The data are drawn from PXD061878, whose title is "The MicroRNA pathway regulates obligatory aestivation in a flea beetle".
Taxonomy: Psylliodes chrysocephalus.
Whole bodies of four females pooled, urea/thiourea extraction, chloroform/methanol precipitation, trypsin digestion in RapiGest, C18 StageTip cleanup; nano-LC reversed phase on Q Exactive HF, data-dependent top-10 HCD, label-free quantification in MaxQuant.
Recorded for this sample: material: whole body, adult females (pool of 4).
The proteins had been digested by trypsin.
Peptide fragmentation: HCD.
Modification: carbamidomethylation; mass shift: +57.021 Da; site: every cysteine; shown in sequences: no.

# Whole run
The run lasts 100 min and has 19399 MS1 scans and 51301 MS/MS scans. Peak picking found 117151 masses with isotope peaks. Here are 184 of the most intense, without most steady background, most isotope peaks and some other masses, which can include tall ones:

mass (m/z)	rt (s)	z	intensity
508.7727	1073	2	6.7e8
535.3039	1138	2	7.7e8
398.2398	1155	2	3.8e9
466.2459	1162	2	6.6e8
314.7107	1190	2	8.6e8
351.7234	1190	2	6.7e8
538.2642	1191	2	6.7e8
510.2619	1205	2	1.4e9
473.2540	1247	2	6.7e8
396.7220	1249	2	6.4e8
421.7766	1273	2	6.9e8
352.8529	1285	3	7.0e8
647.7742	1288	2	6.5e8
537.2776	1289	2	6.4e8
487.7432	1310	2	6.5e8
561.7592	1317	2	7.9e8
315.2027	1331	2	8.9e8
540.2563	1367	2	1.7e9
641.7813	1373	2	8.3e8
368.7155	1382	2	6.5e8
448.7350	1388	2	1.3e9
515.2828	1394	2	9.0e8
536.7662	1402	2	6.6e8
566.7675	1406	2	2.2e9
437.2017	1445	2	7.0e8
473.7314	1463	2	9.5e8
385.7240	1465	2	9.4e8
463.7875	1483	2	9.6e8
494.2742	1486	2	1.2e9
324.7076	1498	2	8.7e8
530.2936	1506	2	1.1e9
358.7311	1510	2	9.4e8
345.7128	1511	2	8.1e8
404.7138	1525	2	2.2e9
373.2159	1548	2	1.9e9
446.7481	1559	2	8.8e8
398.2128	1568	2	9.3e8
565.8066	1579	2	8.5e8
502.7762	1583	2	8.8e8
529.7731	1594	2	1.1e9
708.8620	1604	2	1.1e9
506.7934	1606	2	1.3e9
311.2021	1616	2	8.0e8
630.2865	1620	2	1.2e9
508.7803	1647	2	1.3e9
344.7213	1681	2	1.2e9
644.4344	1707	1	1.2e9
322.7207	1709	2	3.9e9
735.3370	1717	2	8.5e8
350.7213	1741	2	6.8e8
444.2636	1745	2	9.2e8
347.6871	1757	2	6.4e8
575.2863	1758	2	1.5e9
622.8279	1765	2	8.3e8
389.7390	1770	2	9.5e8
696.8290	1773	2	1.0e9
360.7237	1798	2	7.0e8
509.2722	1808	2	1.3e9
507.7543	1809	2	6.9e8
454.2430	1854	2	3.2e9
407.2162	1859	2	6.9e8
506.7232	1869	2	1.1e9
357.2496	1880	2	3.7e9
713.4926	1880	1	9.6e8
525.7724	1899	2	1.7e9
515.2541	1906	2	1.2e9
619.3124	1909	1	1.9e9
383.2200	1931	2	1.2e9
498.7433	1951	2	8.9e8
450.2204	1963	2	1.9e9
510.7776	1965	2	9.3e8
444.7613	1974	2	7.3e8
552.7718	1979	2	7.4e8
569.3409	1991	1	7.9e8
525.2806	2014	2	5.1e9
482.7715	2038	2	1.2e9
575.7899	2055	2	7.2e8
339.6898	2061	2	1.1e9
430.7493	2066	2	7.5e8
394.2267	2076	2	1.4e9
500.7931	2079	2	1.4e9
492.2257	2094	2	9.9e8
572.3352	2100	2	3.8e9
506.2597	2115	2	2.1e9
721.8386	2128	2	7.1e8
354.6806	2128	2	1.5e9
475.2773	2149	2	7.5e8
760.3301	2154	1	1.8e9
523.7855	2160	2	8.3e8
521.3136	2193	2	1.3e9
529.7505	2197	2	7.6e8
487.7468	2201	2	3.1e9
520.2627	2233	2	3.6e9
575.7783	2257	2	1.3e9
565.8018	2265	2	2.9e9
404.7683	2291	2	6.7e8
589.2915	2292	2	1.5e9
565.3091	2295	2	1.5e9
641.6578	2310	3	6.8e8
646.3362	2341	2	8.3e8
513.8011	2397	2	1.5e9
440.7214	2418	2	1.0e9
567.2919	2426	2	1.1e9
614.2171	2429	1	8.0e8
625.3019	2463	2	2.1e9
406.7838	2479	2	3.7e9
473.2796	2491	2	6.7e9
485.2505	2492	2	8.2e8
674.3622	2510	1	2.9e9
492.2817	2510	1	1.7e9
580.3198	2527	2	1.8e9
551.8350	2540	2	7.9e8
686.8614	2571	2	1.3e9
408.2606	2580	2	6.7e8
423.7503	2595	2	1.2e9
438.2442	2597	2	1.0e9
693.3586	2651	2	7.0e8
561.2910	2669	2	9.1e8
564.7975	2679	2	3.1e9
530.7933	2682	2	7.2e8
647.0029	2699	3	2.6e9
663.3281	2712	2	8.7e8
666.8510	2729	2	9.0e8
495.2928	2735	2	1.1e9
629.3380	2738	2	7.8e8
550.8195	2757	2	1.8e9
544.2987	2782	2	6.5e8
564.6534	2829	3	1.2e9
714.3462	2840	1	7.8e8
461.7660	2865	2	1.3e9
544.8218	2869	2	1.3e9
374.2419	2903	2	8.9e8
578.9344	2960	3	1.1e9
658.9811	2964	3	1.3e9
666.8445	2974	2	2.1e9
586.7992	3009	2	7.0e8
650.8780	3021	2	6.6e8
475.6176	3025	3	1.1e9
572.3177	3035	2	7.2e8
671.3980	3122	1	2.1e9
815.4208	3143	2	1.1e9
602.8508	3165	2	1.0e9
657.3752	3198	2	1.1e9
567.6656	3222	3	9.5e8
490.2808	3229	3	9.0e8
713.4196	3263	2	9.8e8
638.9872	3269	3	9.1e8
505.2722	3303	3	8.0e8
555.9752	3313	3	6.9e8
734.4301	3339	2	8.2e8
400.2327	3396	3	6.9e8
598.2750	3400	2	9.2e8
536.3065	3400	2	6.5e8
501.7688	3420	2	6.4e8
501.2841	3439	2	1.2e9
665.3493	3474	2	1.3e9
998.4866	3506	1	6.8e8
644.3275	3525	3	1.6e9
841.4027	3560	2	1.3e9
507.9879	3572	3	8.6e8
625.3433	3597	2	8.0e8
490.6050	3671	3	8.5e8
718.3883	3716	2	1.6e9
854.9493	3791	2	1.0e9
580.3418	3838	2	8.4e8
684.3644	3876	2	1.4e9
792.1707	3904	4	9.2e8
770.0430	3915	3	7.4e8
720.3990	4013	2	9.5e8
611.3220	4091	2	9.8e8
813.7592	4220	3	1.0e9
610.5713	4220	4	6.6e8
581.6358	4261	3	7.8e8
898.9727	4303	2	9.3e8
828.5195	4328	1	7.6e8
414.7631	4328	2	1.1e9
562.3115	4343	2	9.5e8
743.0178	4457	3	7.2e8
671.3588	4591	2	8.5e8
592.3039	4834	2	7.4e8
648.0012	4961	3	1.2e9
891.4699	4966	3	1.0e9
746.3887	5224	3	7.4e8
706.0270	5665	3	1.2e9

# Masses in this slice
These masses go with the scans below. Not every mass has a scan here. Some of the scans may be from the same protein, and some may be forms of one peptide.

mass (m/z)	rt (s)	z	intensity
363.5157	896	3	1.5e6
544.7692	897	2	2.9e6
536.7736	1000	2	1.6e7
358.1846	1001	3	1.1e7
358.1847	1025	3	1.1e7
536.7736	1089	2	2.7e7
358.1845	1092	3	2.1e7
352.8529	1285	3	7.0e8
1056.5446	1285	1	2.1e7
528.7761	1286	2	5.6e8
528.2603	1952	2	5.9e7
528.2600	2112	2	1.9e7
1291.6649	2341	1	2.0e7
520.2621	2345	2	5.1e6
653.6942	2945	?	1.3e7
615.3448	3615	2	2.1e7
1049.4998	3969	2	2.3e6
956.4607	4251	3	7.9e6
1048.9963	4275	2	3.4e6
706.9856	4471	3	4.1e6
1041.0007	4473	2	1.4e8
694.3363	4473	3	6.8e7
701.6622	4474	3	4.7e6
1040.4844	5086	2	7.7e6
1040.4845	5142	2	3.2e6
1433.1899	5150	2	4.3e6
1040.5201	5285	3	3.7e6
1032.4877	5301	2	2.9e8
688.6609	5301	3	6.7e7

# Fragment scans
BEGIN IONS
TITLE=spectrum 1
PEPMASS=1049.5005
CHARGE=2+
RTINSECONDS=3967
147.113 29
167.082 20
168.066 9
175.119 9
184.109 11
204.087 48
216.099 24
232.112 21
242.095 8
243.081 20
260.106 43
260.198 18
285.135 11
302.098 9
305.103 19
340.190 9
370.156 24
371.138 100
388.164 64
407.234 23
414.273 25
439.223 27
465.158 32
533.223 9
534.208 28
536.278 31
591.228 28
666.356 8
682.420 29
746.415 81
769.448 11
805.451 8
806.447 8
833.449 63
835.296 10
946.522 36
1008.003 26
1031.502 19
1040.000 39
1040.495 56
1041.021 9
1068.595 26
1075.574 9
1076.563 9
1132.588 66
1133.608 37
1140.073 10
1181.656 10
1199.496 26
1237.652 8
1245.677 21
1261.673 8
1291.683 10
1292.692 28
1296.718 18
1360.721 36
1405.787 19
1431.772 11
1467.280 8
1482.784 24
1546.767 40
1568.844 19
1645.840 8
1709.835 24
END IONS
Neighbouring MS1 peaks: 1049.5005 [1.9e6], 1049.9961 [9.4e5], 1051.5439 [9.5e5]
Peak annotations:
371.138,b(3)-NH3
746.415,y(6)
1132.588,y(10)
388.164,b(3)
833.449,y(7)
1040.495,parent-NH3^2
260.106,b(2)
1546.767,y(14)
1040.000,parent-H2O^2
1360.721,y(12)
946.522,y(8)
536.278,y(4)
147.113,y(1)
591.228,b(5)-NH3
534.208,b(4)-NH3
1068.595,y(10)-CH4SO
1709.835,y(15)
370.156,b(3)-H2O
407.234,y(3)
232.112,a(2)
1245.677,y(11)
243.081,b(2)-NH3
260.198,y(2)
769.448,y(7)-CH4SO
835.296,b(7)-NH3
302.098,internal GED
340.190,internal PIE
1075.574,y(9)
533.223,b(4)-H2O
242.095,b(2)-H2O
1645.840,y(15)-CH4SO
Best match: QMQYGEDLGELSPIEM(ox)LK picked at isotope +1
Reliability: firm, 99%
Protein: Uncharacterized protein (PSYICH_LOCUS1702, A0A9P0CBI3)

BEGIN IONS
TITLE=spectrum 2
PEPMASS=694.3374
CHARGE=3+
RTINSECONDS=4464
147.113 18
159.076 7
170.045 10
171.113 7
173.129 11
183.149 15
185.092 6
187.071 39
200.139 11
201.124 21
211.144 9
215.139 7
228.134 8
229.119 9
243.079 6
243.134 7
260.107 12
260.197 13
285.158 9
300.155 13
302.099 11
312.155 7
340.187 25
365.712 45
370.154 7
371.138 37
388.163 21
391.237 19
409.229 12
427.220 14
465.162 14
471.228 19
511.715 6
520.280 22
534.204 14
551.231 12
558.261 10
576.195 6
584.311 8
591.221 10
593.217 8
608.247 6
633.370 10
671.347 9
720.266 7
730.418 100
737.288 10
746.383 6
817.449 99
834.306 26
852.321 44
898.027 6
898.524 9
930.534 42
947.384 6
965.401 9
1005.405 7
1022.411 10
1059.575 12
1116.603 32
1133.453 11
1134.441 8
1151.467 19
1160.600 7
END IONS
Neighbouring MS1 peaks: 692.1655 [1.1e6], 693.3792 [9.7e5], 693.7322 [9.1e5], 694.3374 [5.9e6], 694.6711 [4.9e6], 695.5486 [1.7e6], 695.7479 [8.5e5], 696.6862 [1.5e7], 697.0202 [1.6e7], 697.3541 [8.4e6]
Peak annotations:
730.418,y(6)
817.449,y(7)
365.712,y(6)^2
852.321,b(7)
930.534,y(8)
187.071,internal GE
371.138,b(3)-NH3
1116.603,y(10)
834.306,b(7)-H2O
340.187,internal PIE
520.280,y(4)
201.124,internal LS
388.163,b(3)
391.237,y(3)
1151.467,b(10)
471.228,internal PIEM
147.113,y(1)
183.149,internal PI-CO
465.162,internal YGED
427.220,internal ELSP
534.204,b(4)-NH3
300.155,internal LGE
260.197,y(2)
260.107,b(2)
409.229,y(7)^2
551.231,b(4)
1059.575,y(9)
173.129,internal LS-CO
1133.453,b(10)-H2O
302.099,internal GED
591.221,b(5)-NH3
633.370,y(5)
737.288,b(6)
211.144,internal PI
229.119,internal DL
965.401,b(8)
584.311,internal PIEML
1134.441,b(10)-NH3
215.139,internal EL-CO
243.134,internal EL
720.266,b(6)-NH3
159.076,internal GE-CO
370.154,b(3)-H2O
171.113,internal LG
1005.405,b(9)-NH3
608.247,b(5)
185.092,internal SP
243.079,b(2)-NH3
Best match: QMQYGEDLGELSPIEMLK
Reliability: firm, 99%
Protein: Uncharacterized protein (PSYICH_LOCUS1702, A0A9P0CBI3)

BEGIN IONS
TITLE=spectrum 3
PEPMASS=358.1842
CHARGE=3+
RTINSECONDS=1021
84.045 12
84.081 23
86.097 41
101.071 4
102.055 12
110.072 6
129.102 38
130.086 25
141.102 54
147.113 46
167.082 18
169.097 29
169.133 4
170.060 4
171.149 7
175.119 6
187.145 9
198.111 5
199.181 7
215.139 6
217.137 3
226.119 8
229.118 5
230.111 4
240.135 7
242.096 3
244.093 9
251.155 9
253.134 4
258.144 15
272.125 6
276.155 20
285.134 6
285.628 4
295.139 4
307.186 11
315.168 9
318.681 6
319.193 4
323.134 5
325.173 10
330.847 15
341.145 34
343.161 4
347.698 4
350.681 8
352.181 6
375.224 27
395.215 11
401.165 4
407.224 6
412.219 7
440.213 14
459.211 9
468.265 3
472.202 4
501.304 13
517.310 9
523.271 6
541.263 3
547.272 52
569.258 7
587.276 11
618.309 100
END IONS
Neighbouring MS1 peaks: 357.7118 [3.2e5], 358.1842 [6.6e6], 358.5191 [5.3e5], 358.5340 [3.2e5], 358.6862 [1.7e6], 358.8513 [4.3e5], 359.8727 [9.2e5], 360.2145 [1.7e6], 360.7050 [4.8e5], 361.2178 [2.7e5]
Peak annotations:
86.097,imm L/I
375.224,y(6)-CH4SO^2
84.045,imm Q-NH3
587.276,y(4)
395.215,y(3)-CH4SO
459.211,y(3)
350.681,y(5)^2
569.258,y(4)-H2O
110.072,imm H
318.681,y(5)-CH4SO^2
175.119,y(1)
407.224,y(6)^2
523.271,y(4)-CH4SO
352.181,parent-H2O^3
198.111,y(3)-CH4SO^2
101.071,a(1)
285.628,y(4)-NH3^2
230.111,y(3)^2
242.096,b(2)-H2O
468.265,b(4)-H2O
Best match: QMLLQHM(ox)R
Reliability: fair, 80%
Alternative assignments: another sequence or form (speculative, 20%)
Protein: Uncharacterized protein (PSYICH_LOCUS1702, A0A9P0CBI3), if the peptide is right

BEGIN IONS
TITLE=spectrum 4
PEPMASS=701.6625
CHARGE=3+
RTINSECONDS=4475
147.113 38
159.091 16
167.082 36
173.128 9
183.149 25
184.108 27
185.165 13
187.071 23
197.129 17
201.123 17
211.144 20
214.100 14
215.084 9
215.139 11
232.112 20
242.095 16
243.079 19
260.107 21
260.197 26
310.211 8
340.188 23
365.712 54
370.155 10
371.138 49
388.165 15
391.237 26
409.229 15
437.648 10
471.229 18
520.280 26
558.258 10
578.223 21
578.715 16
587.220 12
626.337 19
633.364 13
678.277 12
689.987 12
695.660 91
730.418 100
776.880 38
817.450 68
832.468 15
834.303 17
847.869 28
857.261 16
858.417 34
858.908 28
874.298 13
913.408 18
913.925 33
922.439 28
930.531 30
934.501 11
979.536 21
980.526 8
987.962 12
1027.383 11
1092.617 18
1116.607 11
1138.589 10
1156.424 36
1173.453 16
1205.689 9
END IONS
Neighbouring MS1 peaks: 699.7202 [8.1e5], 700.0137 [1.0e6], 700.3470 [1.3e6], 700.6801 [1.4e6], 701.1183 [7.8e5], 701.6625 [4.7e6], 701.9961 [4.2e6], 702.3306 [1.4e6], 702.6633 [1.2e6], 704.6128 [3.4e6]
Against scan 2, the neutral mass is about 21.98 Da heavier. Recurring here: scan 2's y(3), y(4), y(5), y(6), y(6)^2, y(7), y(7)^2 and y(8). Moved by the same mass: scan 2's b(10) to 1173.453, y(10) to 1138.589.
Peak annotations:
730.418,y(6)
695.660,parent-H2O^3
817.450,y(7)
365.712,y(6)^2
371.138,b(3)-NH3
147.113,y(1)
776.880,y(14)^2
1156.424,b(10)-NH3
858.417,y(15)^2
913.925,y(16)-NH3^2
930.531,y(8)
922.439,y(16)^2
520.280,y(4)
260.197,y(2)
391.237,y(3)
183.149,internal PI-CO
340.188,internal PIE
187.071,internal GE
260.107,b(2)
211.144,internal PI
232.112,a(2)
243.079,b(2)-NH3
626.337,y(11)^2
471.229,internal PIEM
834.303,b(7)-H2O
201.123,internal LS
1173.453,b(10)
242.095,b(2)-H2O
409.229,y(7)^2
388.165,b(3)
633.364,y(5)
987.962,y(17)^2
370.155,b(3)-H2O
1138.589,y(10)
173.128,internal LS-CO
Best match: QMQYGEDLGELSPIEMLK, carrying a sodium ion in place of a proton (+21.982 Da) at an undetermined site
Reliability: good, 90%
Protein: Uncharacterized protein (PSYICH_LOCUS1702, A0A9P0CBI3)

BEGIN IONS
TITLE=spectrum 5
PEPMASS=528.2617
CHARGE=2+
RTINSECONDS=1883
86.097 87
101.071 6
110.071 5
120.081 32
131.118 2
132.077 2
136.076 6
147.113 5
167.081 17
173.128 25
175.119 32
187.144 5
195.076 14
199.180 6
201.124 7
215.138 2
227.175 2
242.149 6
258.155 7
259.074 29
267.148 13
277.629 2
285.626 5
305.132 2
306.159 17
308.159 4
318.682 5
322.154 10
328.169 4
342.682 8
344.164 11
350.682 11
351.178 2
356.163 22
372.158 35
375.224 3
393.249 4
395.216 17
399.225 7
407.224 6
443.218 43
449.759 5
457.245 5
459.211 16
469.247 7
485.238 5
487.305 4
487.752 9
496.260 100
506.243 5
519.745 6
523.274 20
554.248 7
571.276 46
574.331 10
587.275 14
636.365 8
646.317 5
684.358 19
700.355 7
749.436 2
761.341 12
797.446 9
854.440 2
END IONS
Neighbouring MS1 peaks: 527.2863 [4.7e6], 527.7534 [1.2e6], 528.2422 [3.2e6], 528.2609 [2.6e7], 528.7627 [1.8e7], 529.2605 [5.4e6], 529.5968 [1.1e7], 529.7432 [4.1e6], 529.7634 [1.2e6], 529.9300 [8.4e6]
Peak annotations:
496.260,parent-CH4SO^2
86.097,imm L/I
571.276,y(4)
443.218,y(3)
372.158,b(3)
175.119,y(1)
259.074,b(2)
684.358,y(5)
306.159,y(2)
195.076,b(2)-CH4SO
344.164,a(3)
797.446,y(6)
342.682,y(5)^2
399.225,y(6)^2
554.248,y(4)-NH3
101.071,imm Q
242.149,internal LQ
199.180,internal LL-CO
519.745,parent-NH3^2
485.238,b(4)
110.071,imm H
457.245,a(4)
308.159,b(3)-CH4SO
277.629,y(4)-NH3^2
227.175,internal LL
Best match: (pyro)-QM(ox)LLQHMR
Reliability: firm, 99%
Protein: Uncharacterized protein (PSYICH_LOCUS1702, A0A9P0CBI3)

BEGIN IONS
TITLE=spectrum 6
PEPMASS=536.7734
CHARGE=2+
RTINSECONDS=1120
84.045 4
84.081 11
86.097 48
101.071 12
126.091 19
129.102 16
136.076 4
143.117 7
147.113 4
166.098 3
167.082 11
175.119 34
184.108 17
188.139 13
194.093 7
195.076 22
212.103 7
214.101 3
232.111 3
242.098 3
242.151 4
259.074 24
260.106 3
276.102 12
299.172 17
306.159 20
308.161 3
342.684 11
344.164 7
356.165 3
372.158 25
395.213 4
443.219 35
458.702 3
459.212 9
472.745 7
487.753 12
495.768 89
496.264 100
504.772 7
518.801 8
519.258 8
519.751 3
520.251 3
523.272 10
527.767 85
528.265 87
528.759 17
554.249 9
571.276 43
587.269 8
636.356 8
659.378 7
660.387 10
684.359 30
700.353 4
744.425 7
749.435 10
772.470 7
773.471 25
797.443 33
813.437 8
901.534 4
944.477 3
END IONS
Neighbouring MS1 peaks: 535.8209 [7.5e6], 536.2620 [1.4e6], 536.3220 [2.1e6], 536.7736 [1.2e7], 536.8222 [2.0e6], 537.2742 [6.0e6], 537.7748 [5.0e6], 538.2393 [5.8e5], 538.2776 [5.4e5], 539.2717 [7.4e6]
Relative to scan 5, this peptide measures about 17.02 Da heavier. The peaks in common include that scan's y(1), y(2), y(3), y(4), y(5), y(5)^2 and y(6). Moved by the same mass: scan 5's b(2) to 276.102.
Peak annotations:
528.265,parent-H2O^2+i
527.767,parent-H2O^2
86.097,imm L/I
571.276,y(4)
443.219,y(3)
175.119,y(1)
797.443,y(6)
684.359,y(5)
372.158,b(3)-NH3
259.074,b(2)-NH3
306.159,y(2)
276.102,b(2)
101.071,a(1)
342.684,y(5)^2
554.249,y(4)-NH3
212.103,b(2)-CH4SO
504.772,parent-CH4SO^2
472.745,y(7)^2
84.045,imm Q-NH3
242.151,internal LQ
944.477,y(7)
Best match: QM(ox)LLQHMR
Reliability: firm, 99%
Protein: Uncharacterized protein (PSYICH_LOCUS1702, A0A9P0CBI3)

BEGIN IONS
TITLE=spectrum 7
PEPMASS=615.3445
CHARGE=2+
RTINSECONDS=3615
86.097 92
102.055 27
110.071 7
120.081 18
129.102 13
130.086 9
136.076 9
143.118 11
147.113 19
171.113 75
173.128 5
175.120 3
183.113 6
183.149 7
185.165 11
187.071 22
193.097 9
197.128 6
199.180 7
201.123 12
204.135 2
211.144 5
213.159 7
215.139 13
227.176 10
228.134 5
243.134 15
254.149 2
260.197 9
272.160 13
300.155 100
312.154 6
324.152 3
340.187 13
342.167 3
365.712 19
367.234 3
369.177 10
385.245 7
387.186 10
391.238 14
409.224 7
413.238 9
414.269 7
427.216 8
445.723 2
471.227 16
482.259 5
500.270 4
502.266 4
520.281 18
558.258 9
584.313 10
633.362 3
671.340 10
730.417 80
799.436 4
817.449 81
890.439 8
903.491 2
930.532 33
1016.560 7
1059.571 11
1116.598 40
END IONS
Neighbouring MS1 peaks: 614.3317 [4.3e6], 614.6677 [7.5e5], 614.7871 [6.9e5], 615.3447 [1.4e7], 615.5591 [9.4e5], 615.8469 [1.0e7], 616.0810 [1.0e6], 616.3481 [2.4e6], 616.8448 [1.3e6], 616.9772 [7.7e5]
Relative to scan 2, this peptide measures about 851.32 Da lighter. The peaks in common include scan 2's y(5), y(6), y(6)^2, y(7), y(7)^2, y(8), y(9) and y(10). Moved by the same mass: scan 2's b(10) to 300.155 (b(3) here).
Peak annotations:
300.155,b(3)
86.097,imm L/I
817.449,y(7)
730.417,y(6)
171.113,b(2)
1116.598,y(10)
930.532,y(8)
102.055,imm E
187.071,internal GE
147.113,y(1)
365.712,y(6)^2
520.281,y(4)
471.227,internal PIEM
243.134,internal EL
391.238,y(3)
340.187,internal PIE
129.102,y(1)-H2O
272.160,a(3)
215.139,internal EL-CO
201.123,internal LS
143.118,a(2)
1059.571,y(9)
387.186,internal GELS
584.313,internal PIEML
413.238,b(4)
130.086,y(1)-NH3
260.197,y(2)
427.216,internal ELSP
183.149,internal PI-CO
385.245,a(4)
409.224,y(7)^2
183.113,internal LS-H2O
211.144,internal PI
482.259,b(5)-H2O
173.128,internal LS-CO
500.270,b(5)
502.266,y(4)-H2O
799.436,y(7)-H2O
633.362,y(5)
Best match: LGELSPIEMLK
Reliability: firm, 99%
Protein: Uncharacterized protein (PSYICH_LOCUS1702, A0A9P0CBI3)

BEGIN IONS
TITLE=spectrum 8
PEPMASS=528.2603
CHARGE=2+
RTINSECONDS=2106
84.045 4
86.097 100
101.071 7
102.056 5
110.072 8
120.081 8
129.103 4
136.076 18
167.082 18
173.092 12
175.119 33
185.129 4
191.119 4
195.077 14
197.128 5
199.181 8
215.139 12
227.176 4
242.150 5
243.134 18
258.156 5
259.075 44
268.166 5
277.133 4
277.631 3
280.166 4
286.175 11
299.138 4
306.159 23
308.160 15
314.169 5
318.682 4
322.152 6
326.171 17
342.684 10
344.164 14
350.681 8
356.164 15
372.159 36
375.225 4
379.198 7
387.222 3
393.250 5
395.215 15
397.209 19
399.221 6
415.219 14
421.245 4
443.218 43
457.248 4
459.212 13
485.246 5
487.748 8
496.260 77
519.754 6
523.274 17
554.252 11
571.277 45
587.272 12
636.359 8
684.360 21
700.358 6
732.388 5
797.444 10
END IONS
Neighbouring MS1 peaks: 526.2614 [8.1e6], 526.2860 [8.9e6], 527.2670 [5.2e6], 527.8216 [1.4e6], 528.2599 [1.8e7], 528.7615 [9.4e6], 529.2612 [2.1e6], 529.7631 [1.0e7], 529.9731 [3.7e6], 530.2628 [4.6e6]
Same precursor as scan 5, but 4 min later. Recurring here: scan 5's b(4), y(1), y(2), y(3), y(4), y(5), y(5)^2 and y(6).
Peak annotations:
86.097,imm L/I
496.260,parent-CH4SO^2
571.277,y(4)
259.075,b(2)
443.218,y(3)
372.159,b(3)
175.119,y(1)
306.159,y(2)
684.360,y(5)
308.160,b(3)-CH4SO
344.164,a(3)
195.077,b(2)-CH4SO
554.252,y(4)-NH3
797.444,y(6)
342.684,y(5)^2
199.181,internal LL-CO
110.072,imm H
101.071,imm Q
242.150,internal LQ
485.246,b(4)
84.045,a(1)
421.245,b(4)-CH4SO
457.248,a(4)
227.176,internal LL
277.631,y(4)-NH3^2
Best match: (pyro)-QM(ox)LLQHMR
Reliability: firm, 99%
Protein: Uncharacterized protein (PSYICH_LOCUS1702, A0A9P0CBI3)

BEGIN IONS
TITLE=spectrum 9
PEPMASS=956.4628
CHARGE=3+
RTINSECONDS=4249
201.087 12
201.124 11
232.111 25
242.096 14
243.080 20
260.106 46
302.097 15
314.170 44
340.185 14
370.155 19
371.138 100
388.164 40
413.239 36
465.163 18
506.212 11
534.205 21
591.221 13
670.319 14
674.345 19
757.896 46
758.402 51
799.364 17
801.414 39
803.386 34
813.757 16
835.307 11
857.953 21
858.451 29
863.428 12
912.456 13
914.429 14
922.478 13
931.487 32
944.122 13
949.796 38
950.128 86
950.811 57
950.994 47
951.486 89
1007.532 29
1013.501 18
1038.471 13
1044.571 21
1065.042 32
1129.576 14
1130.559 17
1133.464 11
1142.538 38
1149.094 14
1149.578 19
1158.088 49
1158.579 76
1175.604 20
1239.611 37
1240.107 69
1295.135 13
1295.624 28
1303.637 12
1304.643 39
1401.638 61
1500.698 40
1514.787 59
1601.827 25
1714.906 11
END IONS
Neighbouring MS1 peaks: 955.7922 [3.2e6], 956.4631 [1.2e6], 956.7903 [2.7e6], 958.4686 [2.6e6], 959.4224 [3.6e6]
Peak annotations:
371.138,b(3)-NH3
950.128,parent-NH3^3
1158.579,y(9)-NH3
1240.107,y(21)^2+i
1514.787,y(12)
758.402,y(12)^2+i
1158.088,y(20)^2
950.994,y(16)^2
757.896,y(12)^2
260.106,b(2)
388.164,b(3)
801.414,y(13)^2
1304.643,y(10)
949.796,parent-H2O^3
1239.611,y(21)^2
413.239,internal LGEL
803.386,y(6)
1065.042,y(18)^2
931.487,y(7)
1007.532,y(17)^2
858.451,y(14)^2+i
232.111,a(2)
1601.827,y(13)
857.953,y(14)^2
1044.571,y(8)
534.205,b(4)-NH3
243.080,b(2)-NH3
1175.604,y(9)
1149.578,y(20)-NH3^2
370.155,b(3)-H2O
674.345,y(5)
465.163,internal YGED
302.097,internal GED
242.096,b(2)-H2O
1129.576,y(19)^2
340.185,internal PIE
591.221,b(5)-NH3
1295.135,y(22)-NH3^2
922.478,y(15)^2
1303.637,y(22)^2
1714.906,y(14)
1133.464,b(10)-H2O
201.124,internal LS
Best match: QMQYGEDLGELSPIEMLKEQELER picked at isotope +2
Reliability: firm, 99%
Protein: Uncharacterized protein (PSYICH_LOCUS1702, A0A9P0CBI3)

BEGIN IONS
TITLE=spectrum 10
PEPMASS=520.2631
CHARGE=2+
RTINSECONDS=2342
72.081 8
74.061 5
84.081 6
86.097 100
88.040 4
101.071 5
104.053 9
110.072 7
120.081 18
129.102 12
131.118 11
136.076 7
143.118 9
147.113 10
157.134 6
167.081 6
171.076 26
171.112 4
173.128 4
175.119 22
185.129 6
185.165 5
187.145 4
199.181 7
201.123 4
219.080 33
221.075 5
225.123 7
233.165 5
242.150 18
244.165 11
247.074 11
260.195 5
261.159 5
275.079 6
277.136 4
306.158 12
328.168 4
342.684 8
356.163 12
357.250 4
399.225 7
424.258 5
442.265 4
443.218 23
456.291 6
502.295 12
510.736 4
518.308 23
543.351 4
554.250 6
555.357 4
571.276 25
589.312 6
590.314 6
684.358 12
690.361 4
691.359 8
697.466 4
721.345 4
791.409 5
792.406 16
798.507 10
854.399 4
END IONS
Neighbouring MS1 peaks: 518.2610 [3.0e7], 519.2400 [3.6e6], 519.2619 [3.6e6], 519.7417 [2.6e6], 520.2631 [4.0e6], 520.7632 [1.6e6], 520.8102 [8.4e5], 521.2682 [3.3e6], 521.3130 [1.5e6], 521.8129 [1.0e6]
Relative to scan 8, this peptide measures about 15.99 Da lighter. The peaks in common include scan 8's y(1), y(2), y(3), y(4), y(5) and y(5)^2. Shifted by that mass: that scan's b(3) to 356.163.
Peak annotations:
86.097,imm L/I
571.276,y(4)
443.218,y(3)
175.119,y(1)
356.163,b(3)
306.158,y(2)
684.358,y(5)
104.053,imm M
342.684,y(5)^2
399.225,y(6)^2
110.072,imm H
554.250,y(4)-NH3
101.071,imm Q
328.168,a(3)
Best match: (pyro)-QMLLQHMR
Reliability: firm, 99%
Protein: Uncharacterized protein (PSYICH_LOCUS1702, A0A9P0CBI3)

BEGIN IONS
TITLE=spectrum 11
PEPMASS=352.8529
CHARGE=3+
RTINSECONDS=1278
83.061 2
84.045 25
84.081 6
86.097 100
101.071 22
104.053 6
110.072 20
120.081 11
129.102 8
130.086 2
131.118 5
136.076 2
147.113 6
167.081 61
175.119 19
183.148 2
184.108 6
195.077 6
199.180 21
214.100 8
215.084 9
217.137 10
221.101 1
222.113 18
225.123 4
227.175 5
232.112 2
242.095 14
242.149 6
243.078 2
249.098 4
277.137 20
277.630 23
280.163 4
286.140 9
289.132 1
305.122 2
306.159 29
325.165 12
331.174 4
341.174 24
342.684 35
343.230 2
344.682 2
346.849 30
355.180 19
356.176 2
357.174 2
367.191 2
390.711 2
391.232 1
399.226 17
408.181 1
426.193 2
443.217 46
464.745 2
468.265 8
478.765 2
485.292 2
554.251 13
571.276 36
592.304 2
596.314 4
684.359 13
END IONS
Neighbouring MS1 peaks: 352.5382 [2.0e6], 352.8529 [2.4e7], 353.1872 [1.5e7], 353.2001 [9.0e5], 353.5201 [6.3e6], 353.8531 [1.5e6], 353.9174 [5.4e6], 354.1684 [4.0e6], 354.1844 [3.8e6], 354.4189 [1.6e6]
Relative to scan 6, this peptide measures about 16.00 Da lighter. Recurring here: scan 6's y(1), y(2), y(3), y(4), y(5) and y(5)^2. Moved by the same mass, divided by the ion's charge: that scan's y(7)^2 to 464.745.
Peak annotations:
86.097,imm L/I
443.217,y(3)
571.276,y(4)
342.684,y(5)^2
346.849,parent-H2O^3
306.159,y(2)
84.045,imm Q-NH3
277.630,y(4)-NH3^2
101.071,a(1)
199.180,internal LL-CO
110.072,imm H
175.119,y(1)
355.180,b(3)-H2O
222.113,y(3)^2
399.226,y(6)^2
242.095,b(2)-H2O
684.359,y(5)
554.251,y(4)-NH3
286.140,y(4)^2
468.265,b(4)-H2O
104.053,imm M
242.149,internal LQ
227.175,internal LL
243.078,b(2)-NH3
464.745,y(7)^2
390.711,y(6)-NH3^2
367.191,b(6)-H2O^2
232.112,a(2)
426.193,y(3)-NH3
289.132,y(2)-NH3
Best match: QMLLQHMR
Reliability: firm, 99%
Protein: Uncharacterized protein (PSYICH_LOCUS1702, A0A9P0CBI3)

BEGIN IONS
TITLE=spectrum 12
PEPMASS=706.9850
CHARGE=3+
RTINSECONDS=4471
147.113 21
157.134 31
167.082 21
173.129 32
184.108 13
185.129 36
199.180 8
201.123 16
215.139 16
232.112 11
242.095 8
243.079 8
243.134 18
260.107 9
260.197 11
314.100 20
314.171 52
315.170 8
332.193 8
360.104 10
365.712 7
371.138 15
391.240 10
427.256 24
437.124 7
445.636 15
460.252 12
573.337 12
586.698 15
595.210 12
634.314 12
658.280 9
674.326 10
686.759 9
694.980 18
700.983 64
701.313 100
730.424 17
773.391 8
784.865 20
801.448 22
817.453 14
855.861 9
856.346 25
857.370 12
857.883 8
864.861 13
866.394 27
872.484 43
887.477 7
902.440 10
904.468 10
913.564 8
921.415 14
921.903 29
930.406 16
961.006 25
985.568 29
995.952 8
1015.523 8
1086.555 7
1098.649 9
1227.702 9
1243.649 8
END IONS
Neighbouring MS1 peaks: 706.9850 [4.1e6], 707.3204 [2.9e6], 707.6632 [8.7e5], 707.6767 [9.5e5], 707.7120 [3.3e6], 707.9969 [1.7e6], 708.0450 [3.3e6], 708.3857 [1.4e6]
Compared with scan 2, the neutral mass is about 37.94 Da heavier. The peaks in common include that scan's b(2), y(1), y(2), y(3), y(6), y(6)^2 and y(7).
Peak annotations:
701.313,parent-NH3^3
700.983,parent-H2O^3
921.903,y(16)-NH3^2
866.394,y(15)^2
147.113,y(1)
784.865,y(14)^2
730.424,y(6)
371.138,b(3)-NH3
817.453,y(7)
921.415,y(16)-H2O^2
260.197,y(2)
232.112,a(2)
391.240,y(3)
260.107,b(2)
243.079,b(2)-NH3
995.952,y(17)^2
857.883,y(15)-NH3^2
242.095,b(2)-H2O
365.712,y(6)^2
Best match: QMQYGEDLGELSPIEMLK + a calcium ion in place of two protons (+37.947 Da) (site open)
Reliability: good, 90%
Protein: Uncharacterized protein (PSYICH_LOCUS1702, A0A9P0CBI3)

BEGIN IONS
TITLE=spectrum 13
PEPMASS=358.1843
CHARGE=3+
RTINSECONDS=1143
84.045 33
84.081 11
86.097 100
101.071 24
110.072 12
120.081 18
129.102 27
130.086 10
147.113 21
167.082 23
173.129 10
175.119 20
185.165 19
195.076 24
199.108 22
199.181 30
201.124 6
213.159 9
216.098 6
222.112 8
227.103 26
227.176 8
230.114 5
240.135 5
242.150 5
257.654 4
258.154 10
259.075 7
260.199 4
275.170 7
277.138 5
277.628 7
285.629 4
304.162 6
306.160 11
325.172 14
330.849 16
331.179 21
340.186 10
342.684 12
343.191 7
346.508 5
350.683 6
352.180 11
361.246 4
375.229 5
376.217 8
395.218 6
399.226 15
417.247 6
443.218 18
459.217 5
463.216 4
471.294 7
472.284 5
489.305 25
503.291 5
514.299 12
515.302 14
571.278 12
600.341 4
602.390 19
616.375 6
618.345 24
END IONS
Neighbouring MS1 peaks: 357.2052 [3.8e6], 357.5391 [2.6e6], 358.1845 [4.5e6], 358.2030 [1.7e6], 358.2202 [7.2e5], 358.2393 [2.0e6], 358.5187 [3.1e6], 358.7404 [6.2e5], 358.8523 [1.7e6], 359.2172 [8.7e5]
Same neutral mass as scan 6, in a different charge state and at about the same time. Shared peaks include that scan's y(1), y(2), y(3), y(4) and y(5)^2.
Peak annotations:
86.097,imm L/I
84.045,imm Q-NH3
101.071,a(1)
175.119,y(1)
443.218,y(3)
399.226,y(6)^2
110.072,imm H
342.684,y(5)^2
571.278,y(4)
306.160,y(2)
352.180,parent-H2O^3
222.112,y(3)^2
277.628,y(4)-NH3^2
259.075,b(2)-NH3
Best match: QM(ox)LLQHMR
Reliability: firm, 99%
Protein: Uncharacterized protein (PSYICH_LOCUS1702, A0A9P0CBI3)

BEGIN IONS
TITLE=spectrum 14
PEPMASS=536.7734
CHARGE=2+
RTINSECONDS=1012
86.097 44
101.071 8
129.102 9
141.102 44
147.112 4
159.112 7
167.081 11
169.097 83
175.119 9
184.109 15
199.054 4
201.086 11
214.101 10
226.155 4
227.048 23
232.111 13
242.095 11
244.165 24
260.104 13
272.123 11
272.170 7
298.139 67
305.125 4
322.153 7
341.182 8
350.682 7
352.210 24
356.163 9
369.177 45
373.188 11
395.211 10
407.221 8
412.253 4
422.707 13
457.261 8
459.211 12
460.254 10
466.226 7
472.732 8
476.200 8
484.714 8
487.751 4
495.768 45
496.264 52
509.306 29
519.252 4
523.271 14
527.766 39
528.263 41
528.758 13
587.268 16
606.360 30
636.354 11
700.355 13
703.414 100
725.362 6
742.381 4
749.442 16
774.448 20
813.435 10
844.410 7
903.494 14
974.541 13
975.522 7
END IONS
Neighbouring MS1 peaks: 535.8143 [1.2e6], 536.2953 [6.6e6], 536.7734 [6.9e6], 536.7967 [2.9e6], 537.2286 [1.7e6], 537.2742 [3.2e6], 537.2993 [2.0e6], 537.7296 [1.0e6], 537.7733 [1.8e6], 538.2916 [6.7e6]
Compared with scan 11, the neutral mass is about 16.00 Da heavier. Recurring here: that scan's y(1). Shifted by that mass, divided by the ion's charge: scan 11's y(2) to 322.153, y(3) to 459.211, y(4) to 587.268, y(5) to 700.355, y(5)^2 to 350.682.
Peak annotations:
86.097,imm L/I
528.263,parent-H2O^2+i
527.766,parent-H2O^2
587.268,y(4)
749.442,y(6)-CH4SO
523.271,y(4)-CH4SO
232.111,a(2)
260.104,b(2)
700.355,y(5)
459.211,y(3)
373.188,b(3)
636.354,y(5)-CH4SO
242.095,b(2)-H2O
813.435,y(6)
395.211,y(3)-CH4SO
356.163,b(3)-NH3
175.119,y(1)
101.071,a(1)
407.221,y(6)^2
350.682,y(5)^2
322.153,y(2)
305.125,y(2)-NH3
Best match: QMLLQHM(ox)R
Reliability: firm, 99%
Protein: Uncharacterized protein (PSYICH_LOCUS1702, A0A9P0CBI3)

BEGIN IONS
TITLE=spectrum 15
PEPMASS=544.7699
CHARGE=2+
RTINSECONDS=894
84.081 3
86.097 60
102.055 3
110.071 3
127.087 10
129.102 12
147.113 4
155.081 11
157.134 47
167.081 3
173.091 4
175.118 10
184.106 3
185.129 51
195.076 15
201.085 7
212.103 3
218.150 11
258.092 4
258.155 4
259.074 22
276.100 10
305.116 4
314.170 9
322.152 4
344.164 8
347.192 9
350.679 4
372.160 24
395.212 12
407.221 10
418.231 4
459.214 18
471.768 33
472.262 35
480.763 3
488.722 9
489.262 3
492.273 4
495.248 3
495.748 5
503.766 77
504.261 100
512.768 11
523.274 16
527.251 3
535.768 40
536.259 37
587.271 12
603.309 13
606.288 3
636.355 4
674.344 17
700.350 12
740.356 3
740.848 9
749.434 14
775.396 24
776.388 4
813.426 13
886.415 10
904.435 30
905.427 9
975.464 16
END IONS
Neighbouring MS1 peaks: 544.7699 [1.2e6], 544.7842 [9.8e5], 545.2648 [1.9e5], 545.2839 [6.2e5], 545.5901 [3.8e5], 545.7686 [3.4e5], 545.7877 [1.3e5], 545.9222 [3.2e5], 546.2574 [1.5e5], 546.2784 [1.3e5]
Compared with scan 6, the neutral mass is about 15.99 Da heavier. Shared peaks include scan 6's b(2) and y(1). Shifted by that mass, divided by the ion's charge: scan 6's y(2) to 322.152, y(3) to 459.214, y(4) to 587.271, y(5) to 700.350, y(5)^2 to 350.679.
Peak annotations:
86.097,imm L/I
535.768,parent-H2O^2
536.259,parent-NH3^2
372.160,b(3)-NH3
259.074,b(2)-NH3
459.214,y(3)
523.274,y(4)-CH4SO
749.434,y(6)-CH4SO
813.426,y(6)
587.271,y(4)
700.350,y(5)
395.212,y(3)-CH4SO
512.768,parent-CH4SO^2
276.100,b(2)
175.118,y(1)
407.221,y(6)^2
322.152,y(2)
636.355,y(5)-CH4SO
350.679,y(5)^2
258.092,b(2)-H2O
258.155,y(2)-CH4SO
110.071,imm H
212.103,b(2)-CH4SO
Best match: QM(ox)LLQHM(ox)R
Reliability: firm, 99%
Protein: Uncharacterized protein (PSYICH_LOCUS1702, A0A9P0CBI3)
Apparently also in the isolation window: LAETANAAEAK (2+, m/z 544.78): y(1) 147.113, b(2) 185.129, y(2) 218.150, b(3) 314.170, y(3) 347.192, y(5) 489.262, y(6) 603.309, y(7) 674.344, y(9) 904.435, y(10) 975.464

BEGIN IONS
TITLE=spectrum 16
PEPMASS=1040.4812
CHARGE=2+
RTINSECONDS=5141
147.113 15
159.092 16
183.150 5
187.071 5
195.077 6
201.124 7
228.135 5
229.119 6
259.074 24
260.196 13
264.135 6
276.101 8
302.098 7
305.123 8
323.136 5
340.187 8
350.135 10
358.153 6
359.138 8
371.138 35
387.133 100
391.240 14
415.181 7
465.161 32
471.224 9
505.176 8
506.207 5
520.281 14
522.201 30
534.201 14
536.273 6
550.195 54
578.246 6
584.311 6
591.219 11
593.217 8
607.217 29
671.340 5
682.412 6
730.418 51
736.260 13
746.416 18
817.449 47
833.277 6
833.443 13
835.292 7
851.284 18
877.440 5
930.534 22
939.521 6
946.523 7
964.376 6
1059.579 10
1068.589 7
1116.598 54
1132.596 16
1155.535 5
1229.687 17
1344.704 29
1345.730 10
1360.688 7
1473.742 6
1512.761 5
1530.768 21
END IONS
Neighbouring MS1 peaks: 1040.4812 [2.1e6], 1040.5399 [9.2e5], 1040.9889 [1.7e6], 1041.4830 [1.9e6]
Compared with scan 2, this peptide measures about 1.04 Da lighter. The peaks in common include scan 2's y(2), y(3), y(4), y(6), y(7), y(8), y(9) and y(10). Moved by the same mass: that scan's b(4) to 550.195, b(5) to 607.217, b(6) to 736.260, b(7) to 851.284, b(8) to 964.376.
Peak annotations:
387.133,b(3)
550.195,b(4)
1116.598,y(10)
730.418,y(6)
817.449,y(7)
465.161,internal YGED
522.201,a(4)
607.217,b(5)
1344.704,y(12)
259.074,b(2)
930.534,y(8)
1530.768,y(14)
851.284,b(7)
1229.687,y(11)
147.113,y(1)
520.281,y(4)
391.240,y(3)
736.260,b(6)
260.196,y(2)
1059.579,y(9)
350.135,internal YGE
471.224,internal PIEM
276.101,internal M(ox)Q
359.138,a(3)
340.187,internal PIE
302.098,internal GED
415.181,internal GEDL
201.124,internal LS
833.277,b(7)-H2O
195.077,b(2)-CH4SO
584.311,internal PIEML
964.376,b(8)
229.119,internal DL
1473.742,y(13)
323.136,b(3)-CH4SO
1512.761,y(14)-H2O
187.071,internal GE
Best match: (pyro)-QM(ox)QYGEDLGELSPIEMLK
Reliability: firm, 99%
Protein: Uncharacterized protein (PSYICH_LOCUS1702, A0A9P0CBI3)

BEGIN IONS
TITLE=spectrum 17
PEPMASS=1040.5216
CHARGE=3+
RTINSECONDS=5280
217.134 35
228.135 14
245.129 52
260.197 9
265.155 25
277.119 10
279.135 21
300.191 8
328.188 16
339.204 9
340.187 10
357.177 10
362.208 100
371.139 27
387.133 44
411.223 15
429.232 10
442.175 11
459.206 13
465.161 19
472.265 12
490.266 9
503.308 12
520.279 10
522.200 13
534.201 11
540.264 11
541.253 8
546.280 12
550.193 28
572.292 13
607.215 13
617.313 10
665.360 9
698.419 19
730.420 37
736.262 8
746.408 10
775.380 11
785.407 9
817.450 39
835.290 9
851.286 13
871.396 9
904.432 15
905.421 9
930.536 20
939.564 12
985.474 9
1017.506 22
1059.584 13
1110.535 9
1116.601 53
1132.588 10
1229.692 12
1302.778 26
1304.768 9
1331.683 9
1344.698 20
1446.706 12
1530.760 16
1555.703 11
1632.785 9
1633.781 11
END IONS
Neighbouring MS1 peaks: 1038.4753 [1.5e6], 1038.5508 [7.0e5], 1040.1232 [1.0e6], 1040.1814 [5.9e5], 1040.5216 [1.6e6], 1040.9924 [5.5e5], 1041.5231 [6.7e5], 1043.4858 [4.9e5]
Peak annotations:
1116.601,y(10)
817.450,y(7)
730.420,y(6)
930.536,y(8)
1344.698,y(12)
465.161,internal YGED
1530.760,y(14)
1059.584,y(9)
1229.692,y(11)
520.279,y(4)
340.187,internal PIE
260.197,y(2)
1110.535,y(19)-NH3^2
Best match: QMLLQHMRQMQYGEDLGELSPIEMLK picked at isotope +1
Reliability: good, 85%
Alternative assignments: another sequence or form (speculative, 15%)
Protein: Uncharacterized protein (PSYICH_LOCUS1702, A0A9P0CBI3)

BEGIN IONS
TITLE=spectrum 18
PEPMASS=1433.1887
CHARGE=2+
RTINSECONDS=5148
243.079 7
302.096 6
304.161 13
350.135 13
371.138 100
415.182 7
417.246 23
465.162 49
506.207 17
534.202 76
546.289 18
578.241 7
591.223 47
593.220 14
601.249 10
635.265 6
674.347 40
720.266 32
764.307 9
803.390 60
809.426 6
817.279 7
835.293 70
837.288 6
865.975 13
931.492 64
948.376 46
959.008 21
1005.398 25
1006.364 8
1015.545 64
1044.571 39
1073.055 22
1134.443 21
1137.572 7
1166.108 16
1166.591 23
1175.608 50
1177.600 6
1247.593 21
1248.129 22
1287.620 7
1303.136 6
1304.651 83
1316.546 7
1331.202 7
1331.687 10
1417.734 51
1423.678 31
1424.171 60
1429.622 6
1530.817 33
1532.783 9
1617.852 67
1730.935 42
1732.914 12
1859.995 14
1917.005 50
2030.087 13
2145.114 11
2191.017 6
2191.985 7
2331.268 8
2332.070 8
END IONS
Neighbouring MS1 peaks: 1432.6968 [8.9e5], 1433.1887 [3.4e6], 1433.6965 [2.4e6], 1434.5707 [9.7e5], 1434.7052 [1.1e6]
Compared with scan 2, this peptide measures about 784.37 Da heavier. Moved by the same mass: that scan's y(1) to 931.492 (y(7) here), y(2) to 1044.571 (y(8) here), y(3) to 1175.608 (y(9) here), y(4) to 1304.651 (y(10) here), y(5) to 1417.734 (y(11) here).
Peak annotations:
371.138,b(3)-NH3
1304.651,y(10)
534.202,b(4)-NH3
835.293,b(7)-NH3
931.492,y(7)
1424.171,parent-H2O^2
803.390,y(6)
1417.734,y(11)
1175.608,y(9)
465.162,internal YGED
591.223,b(5)-NH3
948.376,b(8)-NH3
674.347,y(5)
1044.571,y(8)
720.266,b(6)-NH3
1005.398,b(9)-NH3
417.246,y(3)
1134.443,b(10)-NH3
546.289,y(4)
350.135,internal YGE
304.161,y(2)
415.182,internal GEDL
243.079,b(2)-NH3
1287.620,y(10)-NH3
302.096,internal GED
Best match: QMQYGEDLGELSPIEMLKEQELER
Reliability: good, 90%
Protein: Uncharacterized protein (PSYICH_LOCUS1702, A0A9P0CBI3)

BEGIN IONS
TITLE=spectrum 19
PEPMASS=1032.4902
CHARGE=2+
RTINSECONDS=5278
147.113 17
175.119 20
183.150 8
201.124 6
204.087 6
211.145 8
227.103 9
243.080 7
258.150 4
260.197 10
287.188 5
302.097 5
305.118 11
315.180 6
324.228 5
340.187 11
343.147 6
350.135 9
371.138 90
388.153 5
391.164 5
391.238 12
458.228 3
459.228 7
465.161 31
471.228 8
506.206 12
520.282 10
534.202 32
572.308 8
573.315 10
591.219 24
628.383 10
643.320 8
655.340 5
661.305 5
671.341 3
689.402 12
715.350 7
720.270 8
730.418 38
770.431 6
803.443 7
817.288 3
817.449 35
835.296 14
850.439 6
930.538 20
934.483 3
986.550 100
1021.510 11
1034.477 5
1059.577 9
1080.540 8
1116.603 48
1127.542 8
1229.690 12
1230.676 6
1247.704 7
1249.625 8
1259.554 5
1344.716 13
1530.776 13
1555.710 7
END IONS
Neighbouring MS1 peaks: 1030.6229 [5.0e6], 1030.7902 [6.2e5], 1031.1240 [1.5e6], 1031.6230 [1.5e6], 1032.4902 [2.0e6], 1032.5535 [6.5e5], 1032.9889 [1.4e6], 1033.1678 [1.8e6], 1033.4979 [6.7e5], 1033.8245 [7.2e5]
Compared with scan 16, this peptide measures about 15.98 Da lighter. Shared peaks include scan 16's y(6), y(7), y(8), y(9), y(10), y(11), y(12) and y(14). Moved by the same mass: that scan's b(4) to 534.202, b(6) to 720.270, b(7) to 835.296.
Peak annotations:
371.138,b(3)
1116.603,y(10)
730.418,y(6)
817.449,y(7)
534.202,b(4)
465.161,internal YGED
591.219,b(5)
930.538,y(8)
147.113,y(1)
835.296,b(7)
1344.716,y(12)
1530.776,y(14)
1229.690,y(11)
391.238,y(3)
506.206,a(4)
340.187,internal PIE
520.282,y(4)
260.197,y(2)
350.135,internal YGE
1059.577,y(9)
720.270,b(6)
471.228,internal PIEM
183.150,internal PI-CO
211.145,internal PI
243.080,b(2)
201.124,internal LS
343.147,a(3)
302.097,internal GED
817.288,b(7)-H2O
Best match: (pyro)-QMQYGEDLGELSPIEMLK
Reliability: firm, 99%
Protein: Uncharacterized protein (PSYICH_LOCUS1702, A0A9P0CBI3)

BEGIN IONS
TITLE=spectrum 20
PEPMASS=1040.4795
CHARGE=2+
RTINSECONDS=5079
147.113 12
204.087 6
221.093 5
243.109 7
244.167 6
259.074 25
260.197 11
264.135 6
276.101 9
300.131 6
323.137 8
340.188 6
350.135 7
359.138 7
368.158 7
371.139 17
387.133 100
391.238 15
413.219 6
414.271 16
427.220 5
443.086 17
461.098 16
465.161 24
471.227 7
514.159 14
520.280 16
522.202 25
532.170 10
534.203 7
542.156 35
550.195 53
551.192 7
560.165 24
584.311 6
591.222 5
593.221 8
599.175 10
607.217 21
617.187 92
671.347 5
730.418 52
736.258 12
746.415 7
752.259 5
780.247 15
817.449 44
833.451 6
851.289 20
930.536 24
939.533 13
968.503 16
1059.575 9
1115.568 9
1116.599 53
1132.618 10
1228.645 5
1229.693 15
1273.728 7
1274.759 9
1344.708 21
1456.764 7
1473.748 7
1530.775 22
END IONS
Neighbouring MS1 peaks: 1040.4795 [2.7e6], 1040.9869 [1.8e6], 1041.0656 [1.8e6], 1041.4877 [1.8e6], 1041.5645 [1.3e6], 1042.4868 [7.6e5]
Same precursor as scan 16. The peaks in common include that scan's y(7), y(8), y(9), y(10), y(11), y(12), y(13) and y(14).
Peak annotations:
387.133,b(3)
1116.599,y(10)
550.195,b(4)
730.418,y(6)
817.449,y(7)
259.074,b(2)
522.202,a(4)
465.161,internal YGED
930.536,y(8)
1530.775,y(14)
607.217,b(5)
1344.708,y(12)
851.289,b(7)
520.280,y(4)
391.238,y(3)
1229.693,y(11)
147.113,y(1)
736.258,b(6)
260.197,y(2)
1059.575,y(9)
276.101,internal M(ox)Q
323.137,b(3)-CH4SO
359.138,a(3)
471.227,internal PIEM
350.135,internal YGE
1473.748,y(13)
340.188,internal PIE
584.311,internal PIEML
221.093,internal YG
427.220,internal ELSP
Best match: (pyro)-QM(ox)QYGEDLGELSPIEMLK
Reliability: good, 90%
Protein: Uncharacterized protein (PSYICH_LOCUS1702, A0A9P0CBI3)

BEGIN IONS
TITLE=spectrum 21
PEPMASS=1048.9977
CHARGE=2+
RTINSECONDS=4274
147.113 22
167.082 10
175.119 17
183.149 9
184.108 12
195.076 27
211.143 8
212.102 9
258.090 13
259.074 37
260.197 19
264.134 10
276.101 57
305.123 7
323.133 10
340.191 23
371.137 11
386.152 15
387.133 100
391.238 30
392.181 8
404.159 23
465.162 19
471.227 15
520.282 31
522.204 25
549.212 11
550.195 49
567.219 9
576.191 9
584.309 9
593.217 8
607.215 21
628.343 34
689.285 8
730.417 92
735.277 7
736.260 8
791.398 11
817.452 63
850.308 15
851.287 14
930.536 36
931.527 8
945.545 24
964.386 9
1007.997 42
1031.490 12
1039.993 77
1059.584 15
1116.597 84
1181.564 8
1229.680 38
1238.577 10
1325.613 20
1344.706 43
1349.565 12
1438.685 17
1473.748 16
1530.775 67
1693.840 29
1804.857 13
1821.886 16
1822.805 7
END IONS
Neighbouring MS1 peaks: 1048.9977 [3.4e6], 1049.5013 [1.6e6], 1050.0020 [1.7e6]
Compared with scan 2, this peptide measures about 15.99 Da heavier. Shared peaks include that scan's y(2), y(3), y(4), y(6), y(7), y(8), y(9) and y(10). Moved by the same mass: scan 2's b(2) to 276.101, b(3) to 404.159, b(4) to 567.219.
Peak annotations:
387.133,b(3)-NH3
730.417,y(6)
1116.597,y(10)
1039.993,parent-H2O^2
1530.775,y(14)
817.452,y(7)
276.101,b(2)
550.195,b(4)-NH3
1344.706,y(12)
1229.680,y(11)
259.074,b(2)-NH3
930.536,y(8)
520.282,y(4)
391.238,y(3)
1693.840,y(15)
404.159,b(3)
147.113,y(1)
607.215,b(5)-NH3
465.162,internal YGED
260.197,y(2)
1821.886,y(16)
1473.748,y(13)
471.227,internal PIEM
386.152,b(3)-H2O
850.308,b(7)-H2O
1059.584,y(9)
851.287,b(7)-NH3
1804.857,y(16)-NH3
258.090,b(2)-H2O
1349.565,b(12)-H2O
549.212,b(4)-H2O
212.102,b(2)-CH4SO
567.219,b(4)
183.149,internal PI-CO
964.386,b(8)-NH3
584.309,internal PIEML
689.285,b(6)-CH4SO
736.260,b(6)-NH3
211.143,internal PI
735.277,b(6)-H2O
Best match: QM(ox)QYGEDLGELSPIEMLK
Reliability: firm, 99%
Protein: Uncharacterized protein (PSYICH_LOCUS1702, A0A9P0CBI3)

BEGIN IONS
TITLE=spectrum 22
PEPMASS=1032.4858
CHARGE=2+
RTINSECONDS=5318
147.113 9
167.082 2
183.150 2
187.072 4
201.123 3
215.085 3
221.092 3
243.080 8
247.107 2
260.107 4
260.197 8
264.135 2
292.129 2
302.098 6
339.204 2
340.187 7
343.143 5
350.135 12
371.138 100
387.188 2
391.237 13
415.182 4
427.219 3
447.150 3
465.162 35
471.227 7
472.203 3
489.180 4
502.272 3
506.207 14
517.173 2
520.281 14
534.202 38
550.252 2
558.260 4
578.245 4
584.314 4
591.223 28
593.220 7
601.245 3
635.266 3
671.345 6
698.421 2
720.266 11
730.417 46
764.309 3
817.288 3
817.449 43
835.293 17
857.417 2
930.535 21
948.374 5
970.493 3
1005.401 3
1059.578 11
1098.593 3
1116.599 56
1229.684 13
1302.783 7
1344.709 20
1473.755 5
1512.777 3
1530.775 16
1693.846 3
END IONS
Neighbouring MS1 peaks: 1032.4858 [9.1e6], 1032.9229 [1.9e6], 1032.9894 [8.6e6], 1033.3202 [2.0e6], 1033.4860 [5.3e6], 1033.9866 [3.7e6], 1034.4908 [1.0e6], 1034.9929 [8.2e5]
Same precursor as scan 19. Shared peaks include that scan's y(6), y(7), y(8), y(9), y(10), y(11), y(12) and y(14).
Peak annotations:
371.138,b(3)
1116.599,y(10)
730.417,y(6)
817.449,y(7)
534.202,b(4)
465.162,internal YGED
591.223,b(5)
930.535,y(8)
1344.709,y(12)
835.293,b(7)
1530.775,y(14)
520.281,y(4)
506.207,a(4)
1229.684,y(11)
391.237,y(3)
350.135,internal YGE
720.266,b(6)
1059.578,y(9)
147.113,y(1)
243.080,b(2)
260.197,y(2)
340.187,internal PIE
471.227,internal PIEM
302.098,internal GED
1473.755,y(13)
343.143,a(3)
948.374,b(8)
187.072,internal GE
584.314,internal PIEML
415.182,internal GEDL
260.107,internal MQ
221.092,internal YG
427.219,internal ELSP
1005.401,b(9)
1693.846,y(15)
817.288,b(7)-H2O
201.123,internal LS
215.085,a(2)
1098.593,y(10)-H2O
502.272,y(4)-H2O
264.135,internal QY-CO
517.173,b(4)-NH3
292.129,internal QY
387.188,internal GELS
Best match: (pyro)-QMQYGEDLGELSPIEMLK
Reliability: firm, 99%
Protein: Uncharacterized protein (PSYICH_LOCUS1702, A0A9P0CBI3)

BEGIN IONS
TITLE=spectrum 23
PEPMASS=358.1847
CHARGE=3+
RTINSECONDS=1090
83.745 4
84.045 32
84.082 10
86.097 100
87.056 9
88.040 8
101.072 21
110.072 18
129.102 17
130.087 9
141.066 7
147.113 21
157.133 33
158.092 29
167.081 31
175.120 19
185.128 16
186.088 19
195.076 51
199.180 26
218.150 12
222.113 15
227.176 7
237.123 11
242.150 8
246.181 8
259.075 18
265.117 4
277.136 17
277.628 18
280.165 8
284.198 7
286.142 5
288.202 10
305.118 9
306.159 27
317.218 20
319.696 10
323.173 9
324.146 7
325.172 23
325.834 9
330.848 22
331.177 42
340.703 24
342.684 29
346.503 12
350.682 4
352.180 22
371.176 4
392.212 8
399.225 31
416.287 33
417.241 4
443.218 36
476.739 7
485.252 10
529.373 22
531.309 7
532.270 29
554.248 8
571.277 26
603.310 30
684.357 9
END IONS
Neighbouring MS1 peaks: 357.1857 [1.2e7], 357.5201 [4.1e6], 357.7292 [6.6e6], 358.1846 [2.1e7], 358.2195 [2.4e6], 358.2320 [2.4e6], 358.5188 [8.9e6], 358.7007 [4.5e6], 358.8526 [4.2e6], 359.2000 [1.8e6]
Same neutral mass as scan 6, in a different charge state and at about the same time. Recurring here: that scan's y(1), y(2), y(3), y(4), y(5) and y(5)^2.
Peak annotations:
86.097,imm L/I
443.218,y(3)
84.045,imm Q-NH3
399.225,y(6)^2
342.684,y(5)^2
158.092,y(1)-NH3
306.159,y(2)
571.277,y(4)
352.180,parent-H2O^3
101.072,a(1)
175.120,y(1)
110.072,imm H
277.628,y(4)-NH3^2
259.075,b(2)-NH3
222.113,y(3)^2
684.357,y(5)
554.248,y(4)-NH3
286.142,y(4)^2
371.176,b(3)-H2O
Best match: QM(ox)LLQHMR
Reliability: firm, 99%
Protein: Uncharacterized protein (PSYICH_LOCUS1702, A0A9P0CBI3)

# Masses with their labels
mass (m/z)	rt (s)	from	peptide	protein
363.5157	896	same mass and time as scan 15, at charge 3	QM(ox)LLQHM(ox)R	Uncharacterized protein (A0A9P0CBI3)
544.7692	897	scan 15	QM(ox)LLQHM(ox)R	Uncharacterized protein (A0A9P0CBI3)
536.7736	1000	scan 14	QMLLQHM(ox)R	Uncharacterized protein (A0A9P0CBI3)
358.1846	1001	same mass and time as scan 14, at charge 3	QMLLQHM(ox)R	Uncharacterized protein (A0A9P0CBI3)
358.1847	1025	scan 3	QMLLQHM(ox)R (uncertain)	Uncharacterized protein (A0A9P0CBI3), if the peptide is right
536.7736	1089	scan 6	QM(ox)LLQHMR	Uncharacterized protein (A0A9P0CBI3)
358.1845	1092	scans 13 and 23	QM(ox)LLQHMR	Uncharacterized protein (A0A9P0CBI3)
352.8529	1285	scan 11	QMLLQHMR	Uncharacterized protein (A0A9P0CBI3)
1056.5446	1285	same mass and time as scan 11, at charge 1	QMLLQHMR	Uncharacterized protein (A0A9P0CBI3)
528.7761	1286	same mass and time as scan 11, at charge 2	QMLLQHMR	Uncharacterized protein (A0A9P0CBI3)
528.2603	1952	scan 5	(pyro)-QM(ox)LLQHMR	Uncharacterized protein (A0A9P0CBI3)
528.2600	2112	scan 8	(pyro)-QM(ox)LLQHMR	Uncharacterized protein (A0A9P0CBI3)
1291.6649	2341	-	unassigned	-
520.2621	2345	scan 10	(pyro)-QMLLQHMR	Uncharacterized protein (A0A9P0CBI3)
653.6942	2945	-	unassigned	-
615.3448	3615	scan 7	LGELSPIEMLK	Uncharacterized protein (A0A9P0CBI3)
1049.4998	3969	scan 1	QMQYGEDLGELSPIEM(ox)LK picked at isotope +1	Uncharacterized protein (A0A9P0CBI3)
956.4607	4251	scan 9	QMQYGEDLGELSPIEMLKEQELER picked at isotope +2	Uncharacterized protein (A0A9P0CBI3)
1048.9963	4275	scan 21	QM(ox)QYGEDLGELSPIEMLK	Uncharacterized protein (A0A9P0CBI3)
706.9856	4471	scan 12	QMQYGEDLGELSPIEMLK with a calcium ion in place of two protons (+37.947 Da); the site is not settled	Uncharacterized protein (A0A9P0CBI3)
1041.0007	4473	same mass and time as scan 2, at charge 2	QMQYGEDLGELSPIEMLK	Uncharacterized protein (A0A9P0CBI3)
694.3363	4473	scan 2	QMQYGEDLGELSPIEMLK	Uncharacterized protein (A0A9P0CBI3)
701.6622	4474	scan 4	QMQYGEDLGELSPIEMLK with a sodium ion in place of a proton (+21.982 Da) (unlocalised)	Uncharacterized protein (A0A9P0CBI3)
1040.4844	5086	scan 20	(pyro)-QM(ox)QYGEDLGELSPIEMLK	Uncharacterized protein (A0A9P0CBI3)
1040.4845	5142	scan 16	(pyro)-QM(ox)QYGEDLGELSPIEMLK	Uncharacterized protein (A0A9P0CBI3)
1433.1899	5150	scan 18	QMQYGEDLGELSPIEMLKEQELER	Uncharacterized protein (A0A9P0CBI3)
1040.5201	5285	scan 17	QMLLQHMRQMQYGEDLGELSPIEMLK picked at isotope +1	Uncharacterized protein (A0A9P0CBI3)
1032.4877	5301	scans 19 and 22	(pyro)-QMQYGEDLGELSPIEMLK	Uncharacterized protein (A0A9P0CBI3)
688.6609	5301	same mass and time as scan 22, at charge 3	(pyro)-QMQYGEDLGELSPIEMLK	Uncharacterized protein (A0A9P0CBI3)

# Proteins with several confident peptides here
- Scans 1, 2, 4, 5, 6, 7, 8, 9, 10, 11, 12, 13, 14, 15, 16, 17, 18, 19, 20, 21, 22 and 23: 5 peptides of Uncharacterized protein (PSYICH_LOCUS1702, A0A9P0CBI3). These scans cover residues 231-262 of its 375 residues. Scan 3 may belong here too.